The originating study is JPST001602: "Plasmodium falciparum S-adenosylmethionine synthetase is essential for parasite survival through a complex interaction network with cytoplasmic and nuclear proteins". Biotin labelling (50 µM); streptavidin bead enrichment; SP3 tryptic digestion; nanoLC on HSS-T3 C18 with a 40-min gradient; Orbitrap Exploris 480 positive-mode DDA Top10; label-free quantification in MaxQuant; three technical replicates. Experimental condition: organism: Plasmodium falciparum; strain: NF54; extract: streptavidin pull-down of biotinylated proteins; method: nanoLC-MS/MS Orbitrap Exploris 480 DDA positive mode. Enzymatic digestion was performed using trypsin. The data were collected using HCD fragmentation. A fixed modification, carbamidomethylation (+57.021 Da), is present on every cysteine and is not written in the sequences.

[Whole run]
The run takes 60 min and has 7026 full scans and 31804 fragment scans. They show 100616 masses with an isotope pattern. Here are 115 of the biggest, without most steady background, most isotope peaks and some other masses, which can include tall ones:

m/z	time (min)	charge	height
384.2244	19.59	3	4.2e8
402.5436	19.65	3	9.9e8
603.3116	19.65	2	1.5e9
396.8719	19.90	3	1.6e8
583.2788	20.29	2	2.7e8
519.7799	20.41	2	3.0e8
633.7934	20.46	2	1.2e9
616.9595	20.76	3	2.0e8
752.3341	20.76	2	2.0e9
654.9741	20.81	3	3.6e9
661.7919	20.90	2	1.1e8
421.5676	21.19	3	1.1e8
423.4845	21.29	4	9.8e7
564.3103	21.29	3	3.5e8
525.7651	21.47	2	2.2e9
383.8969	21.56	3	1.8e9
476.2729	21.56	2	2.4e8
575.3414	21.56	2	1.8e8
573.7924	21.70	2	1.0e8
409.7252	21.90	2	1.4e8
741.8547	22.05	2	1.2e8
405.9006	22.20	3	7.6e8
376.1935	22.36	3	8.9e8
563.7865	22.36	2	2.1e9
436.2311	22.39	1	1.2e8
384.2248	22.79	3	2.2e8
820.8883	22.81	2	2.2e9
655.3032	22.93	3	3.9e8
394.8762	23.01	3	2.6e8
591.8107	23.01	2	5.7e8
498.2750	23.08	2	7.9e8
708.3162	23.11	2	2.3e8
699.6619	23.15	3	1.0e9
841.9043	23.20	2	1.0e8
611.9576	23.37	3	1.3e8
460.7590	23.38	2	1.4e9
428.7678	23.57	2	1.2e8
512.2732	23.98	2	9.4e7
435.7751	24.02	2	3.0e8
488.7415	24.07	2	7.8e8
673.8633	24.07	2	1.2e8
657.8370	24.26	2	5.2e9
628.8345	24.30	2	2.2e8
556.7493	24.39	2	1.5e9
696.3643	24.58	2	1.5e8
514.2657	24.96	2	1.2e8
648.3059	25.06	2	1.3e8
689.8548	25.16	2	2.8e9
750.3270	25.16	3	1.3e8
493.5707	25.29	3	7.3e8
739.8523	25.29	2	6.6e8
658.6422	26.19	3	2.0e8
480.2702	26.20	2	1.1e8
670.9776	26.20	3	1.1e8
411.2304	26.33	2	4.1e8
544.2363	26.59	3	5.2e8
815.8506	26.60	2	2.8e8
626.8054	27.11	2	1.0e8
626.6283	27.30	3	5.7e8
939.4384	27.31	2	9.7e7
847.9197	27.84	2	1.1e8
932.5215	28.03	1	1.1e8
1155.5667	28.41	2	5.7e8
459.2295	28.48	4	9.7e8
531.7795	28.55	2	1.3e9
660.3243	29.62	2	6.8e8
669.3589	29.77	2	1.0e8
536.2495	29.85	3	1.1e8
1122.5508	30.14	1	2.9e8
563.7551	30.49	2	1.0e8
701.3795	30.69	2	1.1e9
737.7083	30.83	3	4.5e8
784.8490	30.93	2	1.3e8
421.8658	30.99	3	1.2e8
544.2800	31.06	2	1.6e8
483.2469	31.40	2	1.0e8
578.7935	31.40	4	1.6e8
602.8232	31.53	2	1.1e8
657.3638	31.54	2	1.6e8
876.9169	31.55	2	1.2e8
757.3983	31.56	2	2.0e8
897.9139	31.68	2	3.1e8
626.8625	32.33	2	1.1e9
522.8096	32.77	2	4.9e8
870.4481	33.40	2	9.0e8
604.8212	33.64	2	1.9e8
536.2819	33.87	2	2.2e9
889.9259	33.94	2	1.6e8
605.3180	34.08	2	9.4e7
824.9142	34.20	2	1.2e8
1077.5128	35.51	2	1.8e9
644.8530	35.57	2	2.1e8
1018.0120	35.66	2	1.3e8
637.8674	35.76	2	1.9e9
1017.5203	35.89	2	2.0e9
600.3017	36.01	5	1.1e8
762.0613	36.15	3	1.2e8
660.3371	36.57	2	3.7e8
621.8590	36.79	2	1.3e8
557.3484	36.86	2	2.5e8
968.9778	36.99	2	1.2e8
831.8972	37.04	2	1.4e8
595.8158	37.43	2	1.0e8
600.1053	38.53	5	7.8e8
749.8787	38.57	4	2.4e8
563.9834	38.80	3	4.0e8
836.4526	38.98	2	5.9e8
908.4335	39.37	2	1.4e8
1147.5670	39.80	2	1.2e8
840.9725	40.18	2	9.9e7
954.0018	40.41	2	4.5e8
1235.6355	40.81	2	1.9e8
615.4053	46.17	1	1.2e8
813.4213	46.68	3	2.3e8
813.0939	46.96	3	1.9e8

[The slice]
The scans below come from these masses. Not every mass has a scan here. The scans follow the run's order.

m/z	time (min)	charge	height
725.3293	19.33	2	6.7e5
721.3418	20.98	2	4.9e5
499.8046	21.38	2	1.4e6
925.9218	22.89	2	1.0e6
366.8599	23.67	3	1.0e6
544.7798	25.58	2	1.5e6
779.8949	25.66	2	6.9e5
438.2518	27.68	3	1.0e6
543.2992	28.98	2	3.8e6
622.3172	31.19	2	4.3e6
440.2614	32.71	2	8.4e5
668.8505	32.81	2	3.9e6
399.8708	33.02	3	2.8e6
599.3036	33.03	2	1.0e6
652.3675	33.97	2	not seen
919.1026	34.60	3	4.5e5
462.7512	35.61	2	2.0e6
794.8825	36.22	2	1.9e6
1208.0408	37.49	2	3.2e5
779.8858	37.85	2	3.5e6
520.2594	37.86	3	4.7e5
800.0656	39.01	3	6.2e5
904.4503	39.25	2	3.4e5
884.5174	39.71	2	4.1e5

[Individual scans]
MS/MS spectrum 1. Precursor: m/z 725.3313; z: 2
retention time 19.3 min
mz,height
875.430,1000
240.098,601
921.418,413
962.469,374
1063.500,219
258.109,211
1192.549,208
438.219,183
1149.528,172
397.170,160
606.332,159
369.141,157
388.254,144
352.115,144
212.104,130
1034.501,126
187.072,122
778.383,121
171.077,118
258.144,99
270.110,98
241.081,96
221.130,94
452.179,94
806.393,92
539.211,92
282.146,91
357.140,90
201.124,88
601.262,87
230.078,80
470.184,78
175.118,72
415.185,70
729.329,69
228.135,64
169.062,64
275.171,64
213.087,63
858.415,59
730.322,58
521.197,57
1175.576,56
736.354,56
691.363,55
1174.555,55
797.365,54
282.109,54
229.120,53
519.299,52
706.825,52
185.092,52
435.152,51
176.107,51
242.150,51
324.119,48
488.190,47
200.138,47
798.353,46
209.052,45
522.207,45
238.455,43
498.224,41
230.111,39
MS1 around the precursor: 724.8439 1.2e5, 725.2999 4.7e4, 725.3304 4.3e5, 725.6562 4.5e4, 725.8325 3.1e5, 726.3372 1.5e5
Annotation: 275.171 y2, 388.254 y3, 519.299 y4, 606.332 y5, 778.383 y7, 875.430 y8, 438.219 y8(2+), 962.469 y9, 1063.500 y10, 1192.549 y11, 258.109 b2, 488.190 b4, 258.144 y2-NH3, 858.415 y8-NH3, 1174.555 y11-H2O, 240.098 b2-H2O, 241.081 b2-NH3, 369.141 b3-H2O, 470.184 b4-H2O, 230.111 a2, 185.092 int. SP, 242.150 int. LQ, 270.110 int. PGD, 357.140 int. SPGD, 601.262 int. PGDSML
Best candidate: EQETSPGDSMLQK
Conf.: firm, 99%
Other contenders: none
Likely co-fragmented peptide: EGLDIDDSEEAKK, 2+, precursor 724.84. Ions: 187.072 b2, 415.185 b4, 691.363 y6, 806.393 y7, 921.418 y8, 1034.501 y9, 1149.528 y10

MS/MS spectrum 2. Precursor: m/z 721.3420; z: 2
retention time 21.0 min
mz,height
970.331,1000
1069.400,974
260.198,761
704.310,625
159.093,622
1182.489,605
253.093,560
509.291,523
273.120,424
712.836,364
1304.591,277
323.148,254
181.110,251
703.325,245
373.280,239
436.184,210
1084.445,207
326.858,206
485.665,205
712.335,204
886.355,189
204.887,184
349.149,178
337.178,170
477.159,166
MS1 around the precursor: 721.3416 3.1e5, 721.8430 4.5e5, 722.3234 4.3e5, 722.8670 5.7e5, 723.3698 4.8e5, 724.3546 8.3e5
Annotation: 260.198 y2, 373.280 y3, 253.093 b2, 970.331 b8, 485.665 b8(2+), 1069.400 b9, 1182.489 b10, 477.159 b8-NH3(2+), 712.335 precursor-H2O(2+), 712.836 precursor-NH3(2+)
Best candidate: HDNMNNEN[Deamidated]VIIK
Conf.: tentative, 40%
Other contenders: HDNMNN[Deamidated]ENVIIK - speculative, 15%; HDNMN[Deamidated]NENVIIK - speculative, 10%; HDN[Deamidated]MNNENVIIK - speculative, 5%; another sequence or form - speculative, 30%

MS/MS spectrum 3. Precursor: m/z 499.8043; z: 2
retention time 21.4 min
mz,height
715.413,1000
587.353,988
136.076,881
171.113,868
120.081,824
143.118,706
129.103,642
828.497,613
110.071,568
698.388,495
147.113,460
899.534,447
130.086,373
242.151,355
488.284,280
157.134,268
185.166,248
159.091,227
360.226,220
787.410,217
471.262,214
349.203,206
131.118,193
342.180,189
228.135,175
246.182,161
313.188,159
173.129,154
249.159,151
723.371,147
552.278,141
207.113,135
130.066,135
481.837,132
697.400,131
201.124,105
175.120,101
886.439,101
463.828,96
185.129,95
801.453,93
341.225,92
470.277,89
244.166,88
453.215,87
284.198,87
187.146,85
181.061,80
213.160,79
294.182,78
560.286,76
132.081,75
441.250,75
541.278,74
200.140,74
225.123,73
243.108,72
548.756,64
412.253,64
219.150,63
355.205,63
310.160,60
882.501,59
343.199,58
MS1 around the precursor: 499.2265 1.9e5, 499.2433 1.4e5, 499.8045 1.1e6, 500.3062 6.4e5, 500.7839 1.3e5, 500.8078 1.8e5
Annotation: 147.113 y1, 246.182 y2, 360.226 y3, 488.284 y4, 587.353 y5, 294.182 y5(2+), 715.413 y6, 828.497 y7, 899.534 y8, 171.113 b2, 284.198 b3, 412.253 b4, 129.103 y1-H2O, 130.086 y1-NH3, 343.199 y3-NH3, 470.277 y4-H2O, 471.262 y4-NH3, 698.388 y6-NH3, 882.501 y8-NH3, 143.118 a2, 157.134 int. AI-CO, 185.129 int. AI, 200.140 int. QV-CO, 228.135 int. QV, 242.151 int. IQ, 243.108 int. QN, 313.188 int. AIQ, 342.180 int. VQN, 441.250 int. VQNV
Best candidate: VAIQVQNVK
Conf.: firm, 99%
Other contenders: none

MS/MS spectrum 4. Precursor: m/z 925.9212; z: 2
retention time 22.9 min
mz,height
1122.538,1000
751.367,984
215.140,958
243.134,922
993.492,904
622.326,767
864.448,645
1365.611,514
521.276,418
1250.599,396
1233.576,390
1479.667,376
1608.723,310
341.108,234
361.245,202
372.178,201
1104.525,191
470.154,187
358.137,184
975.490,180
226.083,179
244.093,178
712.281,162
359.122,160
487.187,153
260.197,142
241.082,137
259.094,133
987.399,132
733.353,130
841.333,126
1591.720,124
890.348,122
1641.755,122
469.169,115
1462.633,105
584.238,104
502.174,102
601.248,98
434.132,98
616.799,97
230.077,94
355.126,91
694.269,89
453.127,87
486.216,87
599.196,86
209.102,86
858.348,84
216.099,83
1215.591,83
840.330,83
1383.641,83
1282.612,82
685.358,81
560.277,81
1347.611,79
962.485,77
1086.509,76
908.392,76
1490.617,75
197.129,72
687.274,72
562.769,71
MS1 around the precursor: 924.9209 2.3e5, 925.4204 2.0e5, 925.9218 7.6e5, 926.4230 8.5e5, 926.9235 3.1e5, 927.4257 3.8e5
Annotation: 260.197 y2, 361.245 y3, 521.276 y4, 622.326 y5, 751.367 y6, 864.448 y7, 993.492 y8, 1122.538 y9, 1250.599 y10, 1365.611 y11, 1479.667 y12, 1608.723 y13, 243.134 b2, 372.178 b3, 486.216 b4, 601.248 b5, 858.348 b7, 987.399 b8, 1490.617 b12, 733.353 y6-H2O, 975.490 y8-H2O, 1104.525 y9-H2O, 1233.576 y10-NH3, 616.799 y10-H2O(2+), 1347.611 y11-H2O, 1462.633 y12-NH3, 712.281 b6-NH3, 840.330 b7-H2O, 841.333 b7-NH3, 215.140 a2, 216.099 int. EN-CO, 226.083 int. EN-H2O, 230.077 int. ND, 241.082 int. EE-H2O, 244.093 int. EN, 259.094 int. EE, 341.108 int. END-H2O, 358.137 int. NDQ, 359.122 int. END
Best candidate: LEENDQEEIETCTLK
Conf.: firm, 99%
Other contenders: none

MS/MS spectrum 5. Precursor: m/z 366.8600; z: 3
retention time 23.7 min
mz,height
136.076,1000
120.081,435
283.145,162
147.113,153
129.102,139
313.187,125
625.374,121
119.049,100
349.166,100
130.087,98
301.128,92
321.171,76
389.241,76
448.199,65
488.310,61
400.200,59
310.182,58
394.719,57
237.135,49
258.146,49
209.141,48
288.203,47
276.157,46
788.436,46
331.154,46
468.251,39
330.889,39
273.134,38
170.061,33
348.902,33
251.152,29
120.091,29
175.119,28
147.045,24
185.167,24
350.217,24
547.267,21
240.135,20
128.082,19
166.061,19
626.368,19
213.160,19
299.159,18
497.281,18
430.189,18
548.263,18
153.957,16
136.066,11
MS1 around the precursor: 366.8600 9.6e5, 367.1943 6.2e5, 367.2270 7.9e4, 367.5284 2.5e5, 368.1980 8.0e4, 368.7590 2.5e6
Annotation: 147.113 y1, 276.157 y2, 389.241 y3, 488.310 y4, 625.374 y5, 313.187 y5(2+), 788.436 y6, 394.719 y6(2+), 468.251 y7(2+), 129.102 y1-H2O, 130.087 y1-NH3, 258.146 y2-H2O, 283.145 a2, 185.167 int. VL-CO, 209.141 int. HV-CO, 213.160 int. VL, 237.135 int. HV, 273.134 int. YH-CO, 301.128 int. YH, 350.217 int. HVL, 400.200 int. YHV, 448.199 int. FYH, 547.267 int. FYHV, 120.081 imm F, 136.076 imm Y
Best candidate: YFYHVLEK
Conf.: firm, 99%
Other contenders: none

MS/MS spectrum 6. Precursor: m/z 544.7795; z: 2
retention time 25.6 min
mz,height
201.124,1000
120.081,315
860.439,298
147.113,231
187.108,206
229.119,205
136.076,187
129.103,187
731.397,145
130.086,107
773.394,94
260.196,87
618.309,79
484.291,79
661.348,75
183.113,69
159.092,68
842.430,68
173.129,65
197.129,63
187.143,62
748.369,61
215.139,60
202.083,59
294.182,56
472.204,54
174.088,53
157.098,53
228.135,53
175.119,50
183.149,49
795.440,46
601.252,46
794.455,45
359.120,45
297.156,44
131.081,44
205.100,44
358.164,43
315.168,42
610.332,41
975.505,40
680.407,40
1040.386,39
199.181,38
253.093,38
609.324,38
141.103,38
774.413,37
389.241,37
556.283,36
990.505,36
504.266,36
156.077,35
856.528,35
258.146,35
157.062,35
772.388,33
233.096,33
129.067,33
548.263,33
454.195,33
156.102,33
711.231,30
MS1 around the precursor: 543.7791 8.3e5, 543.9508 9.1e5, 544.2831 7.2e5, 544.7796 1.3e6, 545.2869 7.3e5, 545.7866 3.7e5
Annotation: 147.113 y1, 260.196 y2, 389.241 y3, 504.266 y4, 618.309 y5, 731.397 y6, 860.439 y7, 229.119 b2, 358.164 b3, 129.103 y1-H2O, 130.086 y1-NH3, 842.430 y7-H2O, 201.124 a2, 228.135 int. LN, 359.120 int. NDE, 472.204 int. ELND
Best candidate: DIELNDEIK
Conf.: firm, 99%
Other contenders: none

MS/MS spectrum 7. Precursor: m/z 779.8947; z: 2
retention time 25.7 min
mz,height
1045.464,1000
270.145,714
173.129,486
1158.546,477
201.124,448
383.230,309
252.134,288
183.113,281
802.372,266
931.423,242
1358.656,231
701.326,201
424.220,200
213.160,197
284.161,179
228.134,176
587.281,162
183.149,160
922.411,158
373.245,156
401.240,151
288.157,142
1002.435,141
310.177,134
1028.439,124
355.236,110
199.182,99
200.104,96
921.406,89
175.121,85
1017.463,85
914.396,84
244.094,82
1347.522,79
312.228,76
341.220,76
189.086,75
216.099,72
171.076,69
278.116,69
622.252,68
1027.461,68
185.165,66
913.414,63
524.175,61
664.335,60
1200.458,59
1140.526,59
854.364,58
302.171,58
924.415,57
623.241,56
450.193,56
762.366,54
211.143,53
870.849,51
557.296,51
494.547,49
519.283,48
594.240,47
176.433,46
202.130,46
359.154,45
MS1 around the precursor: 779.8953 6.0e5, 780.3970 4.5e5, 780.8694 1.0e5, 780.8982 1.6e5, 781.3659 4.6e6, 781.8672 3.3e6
Annotation: 310.177 y2, 424.220 y3, 587.281 y4, 701.326 y5, 802.372 y6, 931.423 y7, 1045.464 y8, 1158.546 y9, 1358.656 y11, 201.124 b2, 288.157 b3, 401.240 b4, 913.414 y7-H2O, 914.396 y7-NH3, 1028.439 y8-NH3, 1140.526 y9-H2O, 183.113 b2-H2O, 270.145 b3-H2O, 383.230 b4-H2O, 173.129 a2, 373.245 a4, 171.076 int. TS-H2O, 189.086 int. TS, 216.099 int. TN, 228.134 int. IN, 244.094 int. NE, 278.116 int. NY, 284.161 int. TSL-H2O, 302.171 int. TSL, 341.220 int. LIN
Best candidate: VTSLINETNYNYK
Conf.: firm, 99%
Other contenders: none

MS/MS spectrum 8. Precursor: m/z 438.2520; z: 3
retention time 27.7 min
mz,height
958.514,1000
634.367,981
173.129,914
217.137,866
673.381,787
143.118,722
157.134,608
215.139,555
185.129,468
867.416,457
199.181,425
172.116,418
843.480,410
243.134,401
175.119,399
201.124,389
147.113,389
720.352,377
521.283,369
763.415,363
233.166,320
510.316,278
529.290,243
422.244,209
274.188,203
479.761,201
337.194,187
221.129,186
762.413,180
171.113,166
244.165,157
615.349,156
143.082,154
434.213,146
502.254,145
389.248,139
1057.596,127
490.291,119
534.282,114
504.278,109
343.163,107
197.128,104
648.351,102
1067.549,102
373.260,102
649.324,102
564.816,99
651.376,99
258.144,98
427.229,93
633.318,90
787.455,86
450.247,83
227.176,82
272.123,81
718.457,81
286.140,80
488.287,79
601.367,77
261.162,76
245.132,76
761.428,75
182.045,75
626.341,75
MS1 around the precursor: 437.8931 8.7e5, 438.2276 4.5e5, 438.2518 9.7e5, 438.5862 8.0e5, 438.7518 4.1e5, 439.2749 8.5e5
Annotation: 175.119 y1, 274.188 y2, 373.260 y3, 510.316 y4, 673.381 y5, 337.194 y5(2+), 843.480 y7, 422.244 y7(2+), 958.514 y8, 479.761 y8(2+), 1057.596 y9, 529.290 y9(2+), 564.816 y10(2+), 185.129 b2, 157.134 a2, 272.123 int. VDG, 286.140 int. AVD, 343.163 int. AVDG
Best candidate: IAAVDGIYHVVR
Conf.: firm, 99%
Other contenders: none

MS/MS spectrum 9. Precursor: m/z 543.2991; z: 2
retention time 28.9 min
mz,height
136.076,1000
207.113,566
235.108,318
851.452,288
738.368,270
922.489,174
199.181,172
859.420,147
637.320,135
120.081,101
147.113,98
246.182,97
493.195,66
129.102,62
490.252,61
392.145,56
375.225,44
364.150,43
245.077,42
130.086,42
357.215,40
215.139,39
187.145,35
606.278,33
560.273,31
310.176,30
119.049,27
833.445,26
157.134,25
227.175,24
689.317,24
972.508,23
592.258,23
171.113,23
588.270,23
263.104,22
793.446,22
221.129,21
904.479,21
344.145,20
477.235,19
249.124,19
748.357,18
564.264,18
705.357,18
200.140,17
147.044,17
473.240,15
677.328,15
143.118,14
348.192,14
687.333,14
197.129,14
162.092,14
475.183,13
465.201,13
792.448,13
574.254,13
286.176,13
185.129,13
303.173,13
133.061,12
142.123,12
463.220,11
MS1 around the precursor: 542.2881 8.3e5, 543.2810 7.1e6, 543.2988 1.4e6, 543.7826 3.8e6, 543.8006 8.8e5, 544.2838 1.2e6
Annotation: 147.113 y1, 310.176 y2, 473.240 y3, 560.273 y4, 689.317 y5, 859.420 y7, 972.508 y8, 227.175 b2, 129.102 y1-H2O, 130.086 y1-NH3, 199.181 a2, 136.076 imm Y
Best candidate: LIGIESYYK
Conf.: firm, 99%
Other contenders: none
Likely co-fragmented peptide: YALTFDEVK, 2+, precursor 543.28. Ions: 235.108 b2, 246.182 y2, 348.192 b3, 375.225 y3, 490.252 y4, 637.320 y5, 738.368 y6, 851.452 y7, 922.489 y8

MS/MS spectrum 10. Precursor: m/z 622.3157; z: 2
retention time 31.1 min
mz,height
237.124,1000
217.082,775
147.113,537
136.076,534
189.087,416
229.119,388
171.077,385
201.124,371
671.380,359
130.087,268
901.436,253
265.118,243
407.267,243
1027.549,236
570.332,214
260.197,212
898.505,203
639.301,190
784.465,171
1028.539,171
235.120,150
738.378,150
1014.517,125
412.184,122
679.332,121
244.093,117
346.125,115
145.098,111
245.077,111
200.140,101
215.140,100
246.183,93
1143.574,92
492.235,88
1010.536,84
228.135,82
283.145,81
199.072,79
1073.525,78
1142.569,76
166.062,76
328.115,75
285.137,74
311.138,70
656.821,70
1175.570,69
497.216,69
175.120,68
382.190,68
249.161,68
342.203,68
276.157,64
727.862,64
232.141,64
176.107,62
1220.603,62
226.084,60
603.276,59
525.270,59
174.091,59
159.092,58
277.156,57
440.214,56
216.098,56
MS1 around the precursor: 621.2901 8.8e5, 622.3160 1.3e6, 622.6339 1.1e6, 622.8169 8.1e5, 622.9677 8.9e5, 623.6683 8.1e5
Annotation: 147.113 y1, 260.197 y2, 407.267 y3, 570.332 y4, 671.380 y5, 784.465 y6, 898.505 y7, 1027.549 y8, 1142.569 y9, 217.082 b2, 346.125 b3, 130.087 y1-NH3, 199.072 b2-H2O, 328.115 b3-H2O, 189.087 a2, 200.140 int. NL-CO, 215.140 int. LT, 216.098 int. EN-CO, 226.084 int. EN-H2O, 228.135 int. NL, 237.124 int. TY-CO, 244.093 int. EN, 245.077 int. DE, 265.118 int. TY, 283.145 int. YF-CO, 311.138 int. YF, 525.270 int. LTYF, 136.076 imm Y, 1143.574 y9 13C
Best candidate: TDENLTYFIK
Conf.: firm, 99%
Other contenders: none

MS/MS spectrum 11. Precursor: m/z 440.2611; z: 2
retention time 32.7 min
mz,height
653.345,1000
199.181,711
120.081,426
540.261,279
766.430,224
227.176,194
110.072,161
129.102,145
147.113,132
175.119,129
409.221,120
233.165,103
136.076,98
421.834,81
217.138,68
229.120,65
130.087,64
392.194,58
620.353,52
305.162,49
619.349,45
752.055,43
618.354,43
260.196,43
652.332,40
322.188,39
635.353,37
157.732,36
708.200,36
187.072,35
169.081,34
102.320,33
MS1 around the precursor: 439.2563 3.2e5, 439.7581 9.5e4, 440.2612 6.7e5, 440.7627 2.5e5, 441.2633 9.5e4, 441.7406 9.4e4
Annotation: 175.119 y1, 322.188 y2, 409.221 y3, 540.261 y4, 653.345 y5, 766.430 y6, 227.176 b2, 305.162 y2-NH3, 392.194 y3-NH3, 199.181 a2, 120.081 imm F
Best candidate: IIIMSFR
Conf.: firm, 99%
Other contenders: none

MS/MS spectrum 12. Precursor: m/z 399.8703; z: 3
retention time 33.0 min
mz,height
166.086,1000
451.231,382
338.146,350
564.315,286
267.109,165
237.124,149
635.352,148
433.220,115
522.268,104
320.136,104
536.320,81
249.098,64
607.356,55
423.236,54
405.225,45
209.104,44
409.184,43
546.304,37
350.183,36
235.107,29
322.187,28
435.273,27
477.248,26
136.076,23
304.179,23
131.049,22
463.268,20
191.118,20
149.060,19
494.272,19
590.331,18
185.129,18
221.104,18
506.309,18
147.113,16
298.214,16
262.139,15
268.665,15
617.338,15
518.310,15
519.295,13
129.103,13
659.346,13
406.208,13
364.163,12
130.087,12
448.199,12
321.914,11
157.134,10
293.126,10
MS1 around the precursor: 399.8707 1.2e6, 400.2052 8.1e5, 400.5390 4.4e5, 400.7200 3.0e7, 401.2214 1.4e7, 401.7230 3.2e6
Annotation: 147.113 y1, 262.139 y2, 659.346 y5, 129.103 y1-H2O, 130.087 y1-NH3, 136.076 imm Y
Best candidate: IDFYHFIDK
Conf.: good, 90%
Other contenders: none

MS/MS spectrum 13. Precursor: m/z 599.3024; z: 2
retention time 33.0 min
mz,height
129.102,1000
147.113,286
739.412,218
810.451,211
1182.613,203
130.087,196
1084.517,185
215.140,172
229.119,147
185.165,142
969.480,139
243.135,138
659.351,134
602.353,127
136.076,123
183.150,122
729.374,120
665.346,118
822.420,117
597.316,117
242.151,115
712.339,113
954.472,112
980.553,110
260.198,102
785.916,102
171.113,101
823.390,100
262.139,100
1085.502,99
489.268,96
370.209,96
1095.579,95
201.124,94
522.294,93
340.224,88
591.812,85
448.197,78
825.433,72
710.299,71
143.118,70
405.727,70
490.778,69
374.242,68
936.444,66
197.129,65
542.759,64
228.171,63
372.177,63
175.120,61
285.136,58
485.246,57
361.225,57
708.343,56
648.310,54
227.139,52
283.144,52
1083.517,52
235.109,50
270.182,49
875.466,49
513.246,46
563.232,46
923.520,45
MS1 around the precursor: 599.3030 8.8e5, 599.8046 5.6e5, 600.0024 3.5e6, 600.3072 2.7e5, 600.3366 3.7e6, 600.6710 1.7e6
The same neutral mass as scan 12, at another charge and at about the same time. Recurring here: that scan's y1, y2 and y5.
Annotation: 147.113 y1, 262.139 y2, 522.294 y4, 659.351 y5, 822.420 y6, 969.480 y7, 485.246 y7(2+), 1084.517 y8, 542.759 y8(2+), 229.119 b2, 823.390 b6, 129.102 y1-H2O, 130.087 y1-NH3, 201.124 a2, 448.197 int. FYH, 513.246 int. HFID, 136.076 imm Y
Best candidate: IDFYHFIDK
Conf.: firm, 99%
Other contenders: none

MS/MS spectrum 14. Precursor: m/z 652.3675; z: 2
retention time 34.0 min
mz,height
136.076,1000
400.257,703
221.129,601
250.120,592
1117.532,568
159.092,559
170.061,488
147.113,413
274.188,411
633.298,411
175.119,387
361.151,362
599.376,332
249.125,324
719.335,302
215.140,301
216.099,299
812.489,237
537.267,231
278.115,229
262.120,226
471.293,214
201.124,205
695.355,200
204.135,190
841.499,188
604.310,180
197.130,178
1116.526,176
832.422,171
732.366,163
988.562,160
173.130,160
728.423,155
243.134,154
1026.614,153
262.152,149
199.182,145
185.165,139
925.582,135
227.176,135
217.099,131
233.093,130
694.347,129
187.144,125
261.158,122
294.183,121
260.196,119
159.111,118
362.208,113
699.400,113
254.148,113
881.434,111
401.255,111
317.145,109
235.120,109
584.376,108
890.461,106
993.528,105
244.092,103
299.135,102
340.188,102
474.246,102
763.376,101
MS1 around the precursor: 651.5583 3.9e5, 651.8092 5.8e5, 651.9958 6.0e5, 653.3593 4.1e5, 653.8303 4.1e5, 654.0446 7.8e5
Annotation: 147.113 y1, 204.135 y2, 400.257 y4, 471.293 y5, 584.376 y6, 699.400 y7, 812.489 y8, 925.582 y9, 1026.614 y10, 278.115 b2, 361.151 b3-H2O, 250.120 a2, 254.148 int. PVG, 136.076 imm Y
Best candidate: NYTIIDIAPVGK
Conf.: firm, 99%
Other contenders: none
Likely co-fragmented peptide: TNTFIEPLEIK, 2+, precursor 652.86. Ions: 216.099 b2, 260.196 y2, 317.145 b3, 599.376 y5, 728.423 y6, 841.499 y7

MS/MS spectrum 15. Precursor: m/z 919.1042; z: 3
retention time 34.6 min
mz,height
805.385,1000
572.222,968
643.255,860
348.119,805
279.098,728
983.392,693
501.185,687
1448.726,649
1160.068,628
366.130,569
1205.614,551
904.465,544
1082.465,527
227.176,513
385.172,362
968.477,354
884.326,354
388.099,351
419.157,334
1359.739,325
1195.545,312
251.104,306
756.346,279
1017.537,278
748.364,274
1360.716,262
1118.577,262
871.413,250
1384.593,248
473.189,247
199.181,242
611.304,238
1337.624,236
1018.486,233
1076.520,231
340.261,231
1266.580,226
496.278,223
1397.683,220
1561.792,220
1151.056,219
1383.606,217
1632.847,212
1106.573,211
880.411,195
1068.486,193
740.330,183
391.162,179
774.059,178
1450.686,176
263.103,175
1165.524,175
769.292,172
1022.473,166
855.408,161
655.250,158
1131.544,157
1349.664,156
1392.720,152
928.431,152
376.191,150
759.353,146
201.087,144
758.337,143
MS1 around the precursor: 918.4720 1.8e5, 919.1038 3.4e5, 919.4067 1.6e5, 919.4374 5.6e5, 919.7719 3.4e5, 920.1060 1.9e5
Annotation: no ion series assigned
Best candidate: unassigned

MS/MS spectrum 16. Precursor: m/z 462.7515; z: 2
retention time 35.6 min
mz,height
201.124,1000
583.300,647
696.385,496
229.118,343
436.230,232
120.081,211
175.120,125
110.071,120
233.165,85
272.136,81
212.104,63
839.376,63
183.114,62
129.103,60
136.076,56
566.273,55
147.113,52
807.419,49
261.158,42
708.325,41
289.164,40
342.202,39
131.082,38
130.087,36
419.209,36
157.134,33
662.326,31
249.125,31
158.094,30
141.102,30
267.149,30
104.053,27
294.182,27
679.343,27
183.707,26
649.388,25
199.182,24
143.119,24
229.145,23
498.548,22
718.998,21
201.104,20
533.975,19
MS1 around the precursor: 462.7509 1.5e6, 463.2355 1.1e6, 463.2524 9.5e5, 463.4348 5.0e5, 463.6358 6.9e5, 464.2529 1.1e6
Annotation: 175.120 y1, 289.164 y2, 436.230 y3, 583.300 y4, 696.385 y5, 229.118 b2, 342.202 b3, 158.094 y1-NH3, 272.136 y2-NH3, 419.209 y3-NH3, 566.273 y4-NH3, 201.124 a2, 233.165 int. LF-CO, 261.158 int. LF, 120.081 imm F
Best candidate: DLLFFNR
Conf.: firm, 99%
Other contenders: none

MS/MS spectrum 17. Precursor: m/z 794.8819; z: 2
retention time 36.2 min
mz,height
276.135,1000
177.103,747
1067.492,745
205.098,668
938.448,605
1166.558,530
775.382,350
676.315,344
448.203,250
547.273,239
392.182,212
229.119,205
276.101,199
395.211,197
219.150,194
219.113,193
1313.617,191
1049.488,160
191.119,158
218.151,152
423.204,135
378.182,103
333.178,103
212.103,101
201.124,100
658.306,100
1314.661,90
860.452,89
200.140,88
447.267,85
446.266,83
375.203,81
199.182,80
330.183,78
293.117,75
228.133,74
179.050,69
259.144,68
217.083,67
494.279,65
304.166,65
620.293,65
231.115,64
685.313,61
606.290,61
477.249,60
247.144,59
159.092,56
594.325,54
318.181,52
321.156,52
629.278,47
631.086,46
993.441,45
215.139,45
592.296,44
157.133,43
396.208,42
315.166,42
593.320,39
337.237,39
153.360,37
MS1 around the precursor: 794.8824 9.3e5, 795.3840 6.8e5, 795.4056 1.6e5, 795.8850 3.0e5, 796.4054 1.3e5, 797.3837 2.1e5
Annotation: 218.151 y2, 333.178 y3, 448.203 y4, 547.273 y5, 676.315 y6, 775.382 y7, 938.448 y8, 1067.492 y9, 1166.558 y10, 1313.617 y11, 205.098 b2, 276.135 b3, 423.204 b4, 200.140 y2-H2O, 201.124 y2-NH3, 315.166 y3-H2O, 658.306 y6-H2O, 1049.488 y9-H2O, 177.103 a2, 395.211 a4, 191.119 int. FA-CO, 219.113 int. FA, 219.150 int. FV-CO, 229.119 int. VE, 247.144 int. FV, 318.181 int. AFV, 392.182 int. VEY
Best candidate: GFAFVEYVEVDDAK
Conf.: firm, 99%
Other contenders: none

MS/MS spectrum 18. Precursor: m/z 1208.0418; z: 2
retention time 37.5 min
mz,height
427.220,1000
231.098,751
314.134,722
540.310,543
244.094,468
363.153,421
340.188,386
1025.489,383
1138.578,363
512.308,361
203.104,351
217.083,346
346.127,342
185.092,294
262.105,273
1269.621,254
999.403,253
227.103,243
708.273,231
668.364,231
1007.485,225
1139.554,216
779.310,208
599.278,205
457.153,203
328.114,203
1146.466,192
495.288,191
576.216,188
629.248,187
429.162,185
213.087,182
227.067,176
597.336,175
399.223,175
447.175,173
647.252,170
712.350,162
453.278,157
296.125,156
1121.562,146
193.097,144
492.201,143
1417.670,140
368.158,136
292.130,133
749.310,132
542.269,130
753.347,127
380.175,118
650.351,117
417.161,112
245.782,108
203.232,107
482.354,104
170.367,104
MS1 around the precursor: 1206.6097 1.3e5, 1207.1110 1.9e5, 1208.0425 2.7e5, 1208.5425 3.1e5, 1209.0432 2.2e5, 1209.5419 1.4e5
Annotation: 262.105 y2, 363.153 y3, 492.201 y4, 708.273 y6, 779.310 y7, 999.403 y9, 1146.466 y10, 185.092 b2, 314.134 b3, 427.220 b4, 540.310 b5, 597.336 b6, 668.364 b7, 1025.489 b11, 1138.578 b12, 1269.621 b13, 244.094 y2-H2O, 346.127 y3-NH3, 296.125 b3-H2O, 650.351 b7-H2O, 1007.485 b11-H2O, 1121.562 b12-NH3, 399.223 a4, 512.308 a5, 203.104 int. ET-CO, 213.087 int. ET-H2O, 217.083 int. TD, 227.103 int. PE, 231.098 int. ET, 292.130 int. GYA, 340.188 int. PEL, 417.161 int. ATDE, 447.175 int. TDET
Best candidate: SPELIGAGDQGIMFGYATDETEN
Conf.: firm, 99%
Other contenders: none

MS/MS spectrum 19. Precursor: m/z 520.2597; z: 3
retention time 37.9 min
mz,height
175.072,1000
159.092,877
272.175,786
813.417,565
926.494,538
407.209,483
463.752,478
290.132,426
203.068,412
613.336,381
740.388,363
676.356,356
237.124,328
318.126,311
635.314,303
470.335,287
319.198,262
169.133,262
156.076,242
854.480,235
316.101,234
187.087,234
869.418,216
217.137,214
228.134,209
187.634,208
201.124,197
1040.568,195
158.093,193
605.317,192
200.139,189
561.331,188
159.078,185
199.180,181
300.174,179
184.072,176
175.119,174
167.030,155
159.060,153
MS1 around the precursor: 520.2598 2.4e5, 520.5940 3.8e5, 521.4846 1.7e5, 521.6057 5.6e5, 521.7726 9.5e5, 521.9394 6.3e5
Annotation: 319.198 y3, 561.331 y5, 676.356 y6, 813.417 y7, 407.209 y7(2+), 926.494 y8, 463.752 y8(2+), 613.336 y10(2+), 203.068 b2, 200.139 y2-H2O, 201.124 y2-NH3, 316.101 b3-H2O, 175.072 a2, 272.175 int. WI-CO, 300.174 int. WI, 159.092 imm W
Best candidate: DSMWILHDLETAK
Conf.: firm, 99%
Other contenders: none

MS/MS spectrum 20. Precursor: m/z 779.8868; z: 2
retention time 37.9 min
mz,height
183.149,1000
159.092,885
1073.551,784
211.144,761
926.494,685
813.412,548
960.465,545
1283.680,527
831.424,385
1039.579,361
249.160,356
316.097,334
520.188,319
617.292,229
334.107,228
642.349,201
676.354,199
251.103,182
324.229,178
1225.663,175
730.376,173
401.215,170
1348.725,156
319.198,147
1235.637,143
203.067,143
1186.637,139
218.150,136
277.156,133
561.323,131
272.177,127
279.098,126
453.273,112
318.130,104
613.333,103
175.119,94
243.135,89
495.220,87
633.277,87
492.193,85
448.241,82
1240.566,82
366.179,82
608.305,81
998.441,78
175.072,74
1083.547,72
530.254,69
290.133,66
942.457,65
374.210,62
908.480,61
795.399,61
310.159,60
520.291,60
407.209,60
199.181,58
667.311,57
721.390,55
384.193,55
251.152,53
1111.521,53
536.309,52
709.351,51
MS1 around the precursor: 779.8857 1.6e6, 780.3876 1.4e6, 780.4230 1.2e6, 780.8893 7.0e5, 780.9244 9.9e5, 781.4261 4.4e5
Same neutral mass as scan 19, at another charge and at about the same time. Shared peaks include that scan's b2, y3, y5, y6, y7, y7(2+), y8 and y10(2+).
Annotation: 218.150 y2, 319.198 y3, 448.241 y4, 561.323 y5, 676.354 y6, 813.412 y7, 407.209 y7(2+), 926.494 y8, 1039.579 y9, 520.291 y9(2+), 1225.663 y10, 613.333 y10(2+), 203.067 b2, 334.107 b3, 520.188 b4, 633.277 b5, 998.441 b8, 1111.521 b9, 1240.566 b10, 795.399 y7-H2O, 908.480 y8-H2O, 316.097 b3-H2O, 175.072 a2, 492.193 a4, 366.179 int. LHD, 495.220 int. HDLE, 159.092 imm W
Best candidate: DSMWILHDLETAK
Conf.: firm, 99%
Other contenders: none
Likely co-fragmented peptide: YLPIIETLSEPER, 2+, precursor 780.42. Ions: 175.119 y1, 277.156 b2, 374.210 b3, 401.215 y3, 530.254 y4, 617.292 y5, 730.376 y6, 831.424 y7, 960.465 y8, 1073.551 y9, 1186.637 y10, 1283.680 y11

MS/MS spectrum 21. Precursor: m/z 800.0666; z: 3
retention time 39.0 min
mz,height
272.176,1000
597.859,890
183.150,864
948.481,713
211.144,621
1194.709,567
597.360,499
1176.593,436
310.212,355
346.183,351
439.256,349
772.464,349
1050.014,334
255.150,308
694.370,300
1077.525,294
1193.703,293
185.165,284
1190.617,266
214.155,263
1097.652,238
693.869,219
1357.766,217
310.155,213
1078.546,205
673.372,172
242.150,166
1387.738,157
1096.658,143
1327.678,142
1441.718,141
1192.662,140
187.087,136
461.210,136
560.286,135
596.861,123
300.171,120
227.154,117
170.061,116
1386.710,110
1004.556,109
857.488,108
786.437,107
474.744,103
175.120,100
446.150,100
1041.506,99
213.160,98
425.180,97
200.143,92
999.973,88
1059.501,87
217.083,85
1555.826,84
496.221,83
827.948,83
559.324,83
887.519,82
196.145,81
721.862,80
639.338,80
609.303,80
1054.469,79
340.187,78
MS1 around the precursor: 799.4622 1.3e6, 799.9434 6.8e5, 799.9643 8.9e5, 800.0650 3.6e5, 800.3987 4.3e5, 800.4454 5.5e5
Annotation: 175.120 y1, 346.183 y3, 461.210 y4, 560.286 y5, 673.372 y6, 786.437 y7, 857.488 y8, 1004.556 y9, 1190.617 y11, 1327.678 y12, 1441.718 y13, 1050.014 y19(2+), 300.171 b2, 1041.506 y19-NH3(2+), 272.176 a2, 446.150 int. TDND
Best candidate: WITDNDVLNHGEFALLVDGNR
Conf.: firm, 99%
Other contenders: none

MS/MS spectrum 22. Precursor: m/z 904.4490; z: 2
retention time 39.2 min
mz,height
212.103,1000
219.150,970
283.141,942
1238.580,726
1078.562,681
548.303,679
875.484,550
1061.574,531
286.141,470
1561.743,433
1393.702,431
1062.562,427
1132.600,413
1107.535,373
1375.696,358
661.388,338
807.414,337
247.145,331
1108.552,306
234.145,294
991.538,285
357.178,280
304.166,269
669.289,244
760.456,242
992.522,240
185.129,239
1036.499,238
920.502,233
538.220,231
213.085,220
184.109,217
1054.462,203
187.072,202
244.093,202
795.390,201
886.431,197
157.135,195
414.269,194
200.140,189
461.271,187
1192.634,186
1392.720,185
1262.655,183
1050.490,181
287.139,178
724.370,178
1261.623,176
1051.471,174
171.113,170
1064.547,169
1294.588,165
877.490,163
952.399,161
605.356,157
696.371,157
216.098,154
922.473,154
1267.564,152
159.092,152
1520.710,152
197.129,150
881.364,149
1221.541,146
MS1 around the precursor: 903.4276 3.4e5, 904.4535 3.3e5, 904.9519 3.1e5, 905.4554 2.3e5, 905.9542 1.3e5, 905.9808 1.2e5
Annotation: 234.145 y2, 461.271 y4, 548.303 y5, 661.388 y6, 760.456 y7, 875.484 y8, 1061.574 y9, 1132.600 y10, 1375.696 y12, 1561.743 y14, 247.145 b2, 304.166 b3, 219.150 a2, 286.141 int. VGE, 159.092 imm W
Best candidate: FVGENEAWDVISNISK
Conf.: firm, 99%
Other contenders: none

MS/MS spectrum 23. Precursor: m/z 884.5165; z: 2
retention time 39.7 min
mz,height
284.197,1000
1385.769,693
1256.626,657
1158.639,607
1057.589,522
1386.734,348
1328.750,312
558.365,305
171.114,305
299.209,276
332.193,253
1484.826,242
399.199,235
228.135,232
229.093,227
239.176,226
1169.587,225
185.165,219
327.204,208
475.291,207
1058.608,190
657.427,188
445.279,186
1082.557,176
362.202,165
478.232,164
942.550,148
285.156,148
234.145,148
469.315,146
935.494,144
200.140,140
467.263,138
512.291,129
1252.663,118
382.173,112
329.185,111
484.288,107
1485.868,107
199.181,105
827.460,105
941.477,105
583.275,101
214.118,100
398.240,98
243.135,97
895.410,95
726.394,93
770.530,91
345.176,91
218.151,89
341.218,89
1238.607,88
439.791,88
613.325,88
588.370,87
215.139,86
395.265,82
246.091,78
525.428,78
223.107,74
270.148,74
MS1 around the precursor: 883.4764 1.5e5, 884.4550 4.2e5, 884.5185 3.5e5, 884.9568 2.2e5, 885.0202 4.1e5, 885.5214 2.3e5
Annotation: 218.151 y2, 332.193 y3, 445.279 y4, 558.365 y5, 657.427 y6, 1057.589 y10, 1158.639 y11, 1328.750 y13, 1385.769 y14, 1484.826 y15, 171.114 b2, 284.197 b3, 200.140 y2-H2O, 214.118 int. VGG, 228.135 int. GGL, 327.204 int. IVGG, 329.185 int. GGLT, 341.218 int. LLN
Best candidate: GIIVGGLTN[Deamidated]GDIVLLNAK
Conf.: firm, 98%
Other contenders: none

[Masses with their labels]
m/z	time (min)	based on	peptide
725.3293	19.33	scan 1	EQETSPGDSMLQK
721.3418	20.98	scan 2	HDNMNNEN[Deamidated]VIIK (only a guess)
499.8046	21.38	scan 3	VAIQVQNVK
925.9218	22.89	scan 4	LEENDQEEIETCTLK
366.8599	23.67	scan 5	YFYHVLEK
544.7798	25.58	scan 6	DIELNDEIK
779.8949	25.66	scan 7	VTSLINETNYNYK
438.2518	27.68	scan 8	IAAVDGIYHVVR
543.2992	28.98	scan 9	LIGIESYYK
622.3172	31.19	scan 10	TDENLTYFIK
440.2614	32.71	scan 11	IIIMSFR
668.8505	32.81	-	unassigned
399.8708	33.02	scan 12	IDFYHFIDK
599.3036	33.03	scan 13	IDFYHFIDK
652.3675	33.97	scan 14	NYTIIDIAPVGK
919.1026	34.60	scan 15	unassigned
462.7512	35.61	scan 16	DLLFFNR
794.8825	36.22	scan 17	GFAFVEYVEVDDAK
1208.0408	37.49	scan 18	SPELIGAGDQGIMFGYATDETEN
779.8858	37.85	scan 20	DSMWILHDLETAK
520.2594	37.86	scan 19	DSMWILHDLETAK
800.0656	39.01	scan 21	WITDNDVLNHGEFALLVDGNR
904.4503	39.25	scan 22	FVGENEAWDVISNISK
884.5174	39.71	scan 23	GIIVGGLTN[Deamidated]GDIVLLNAK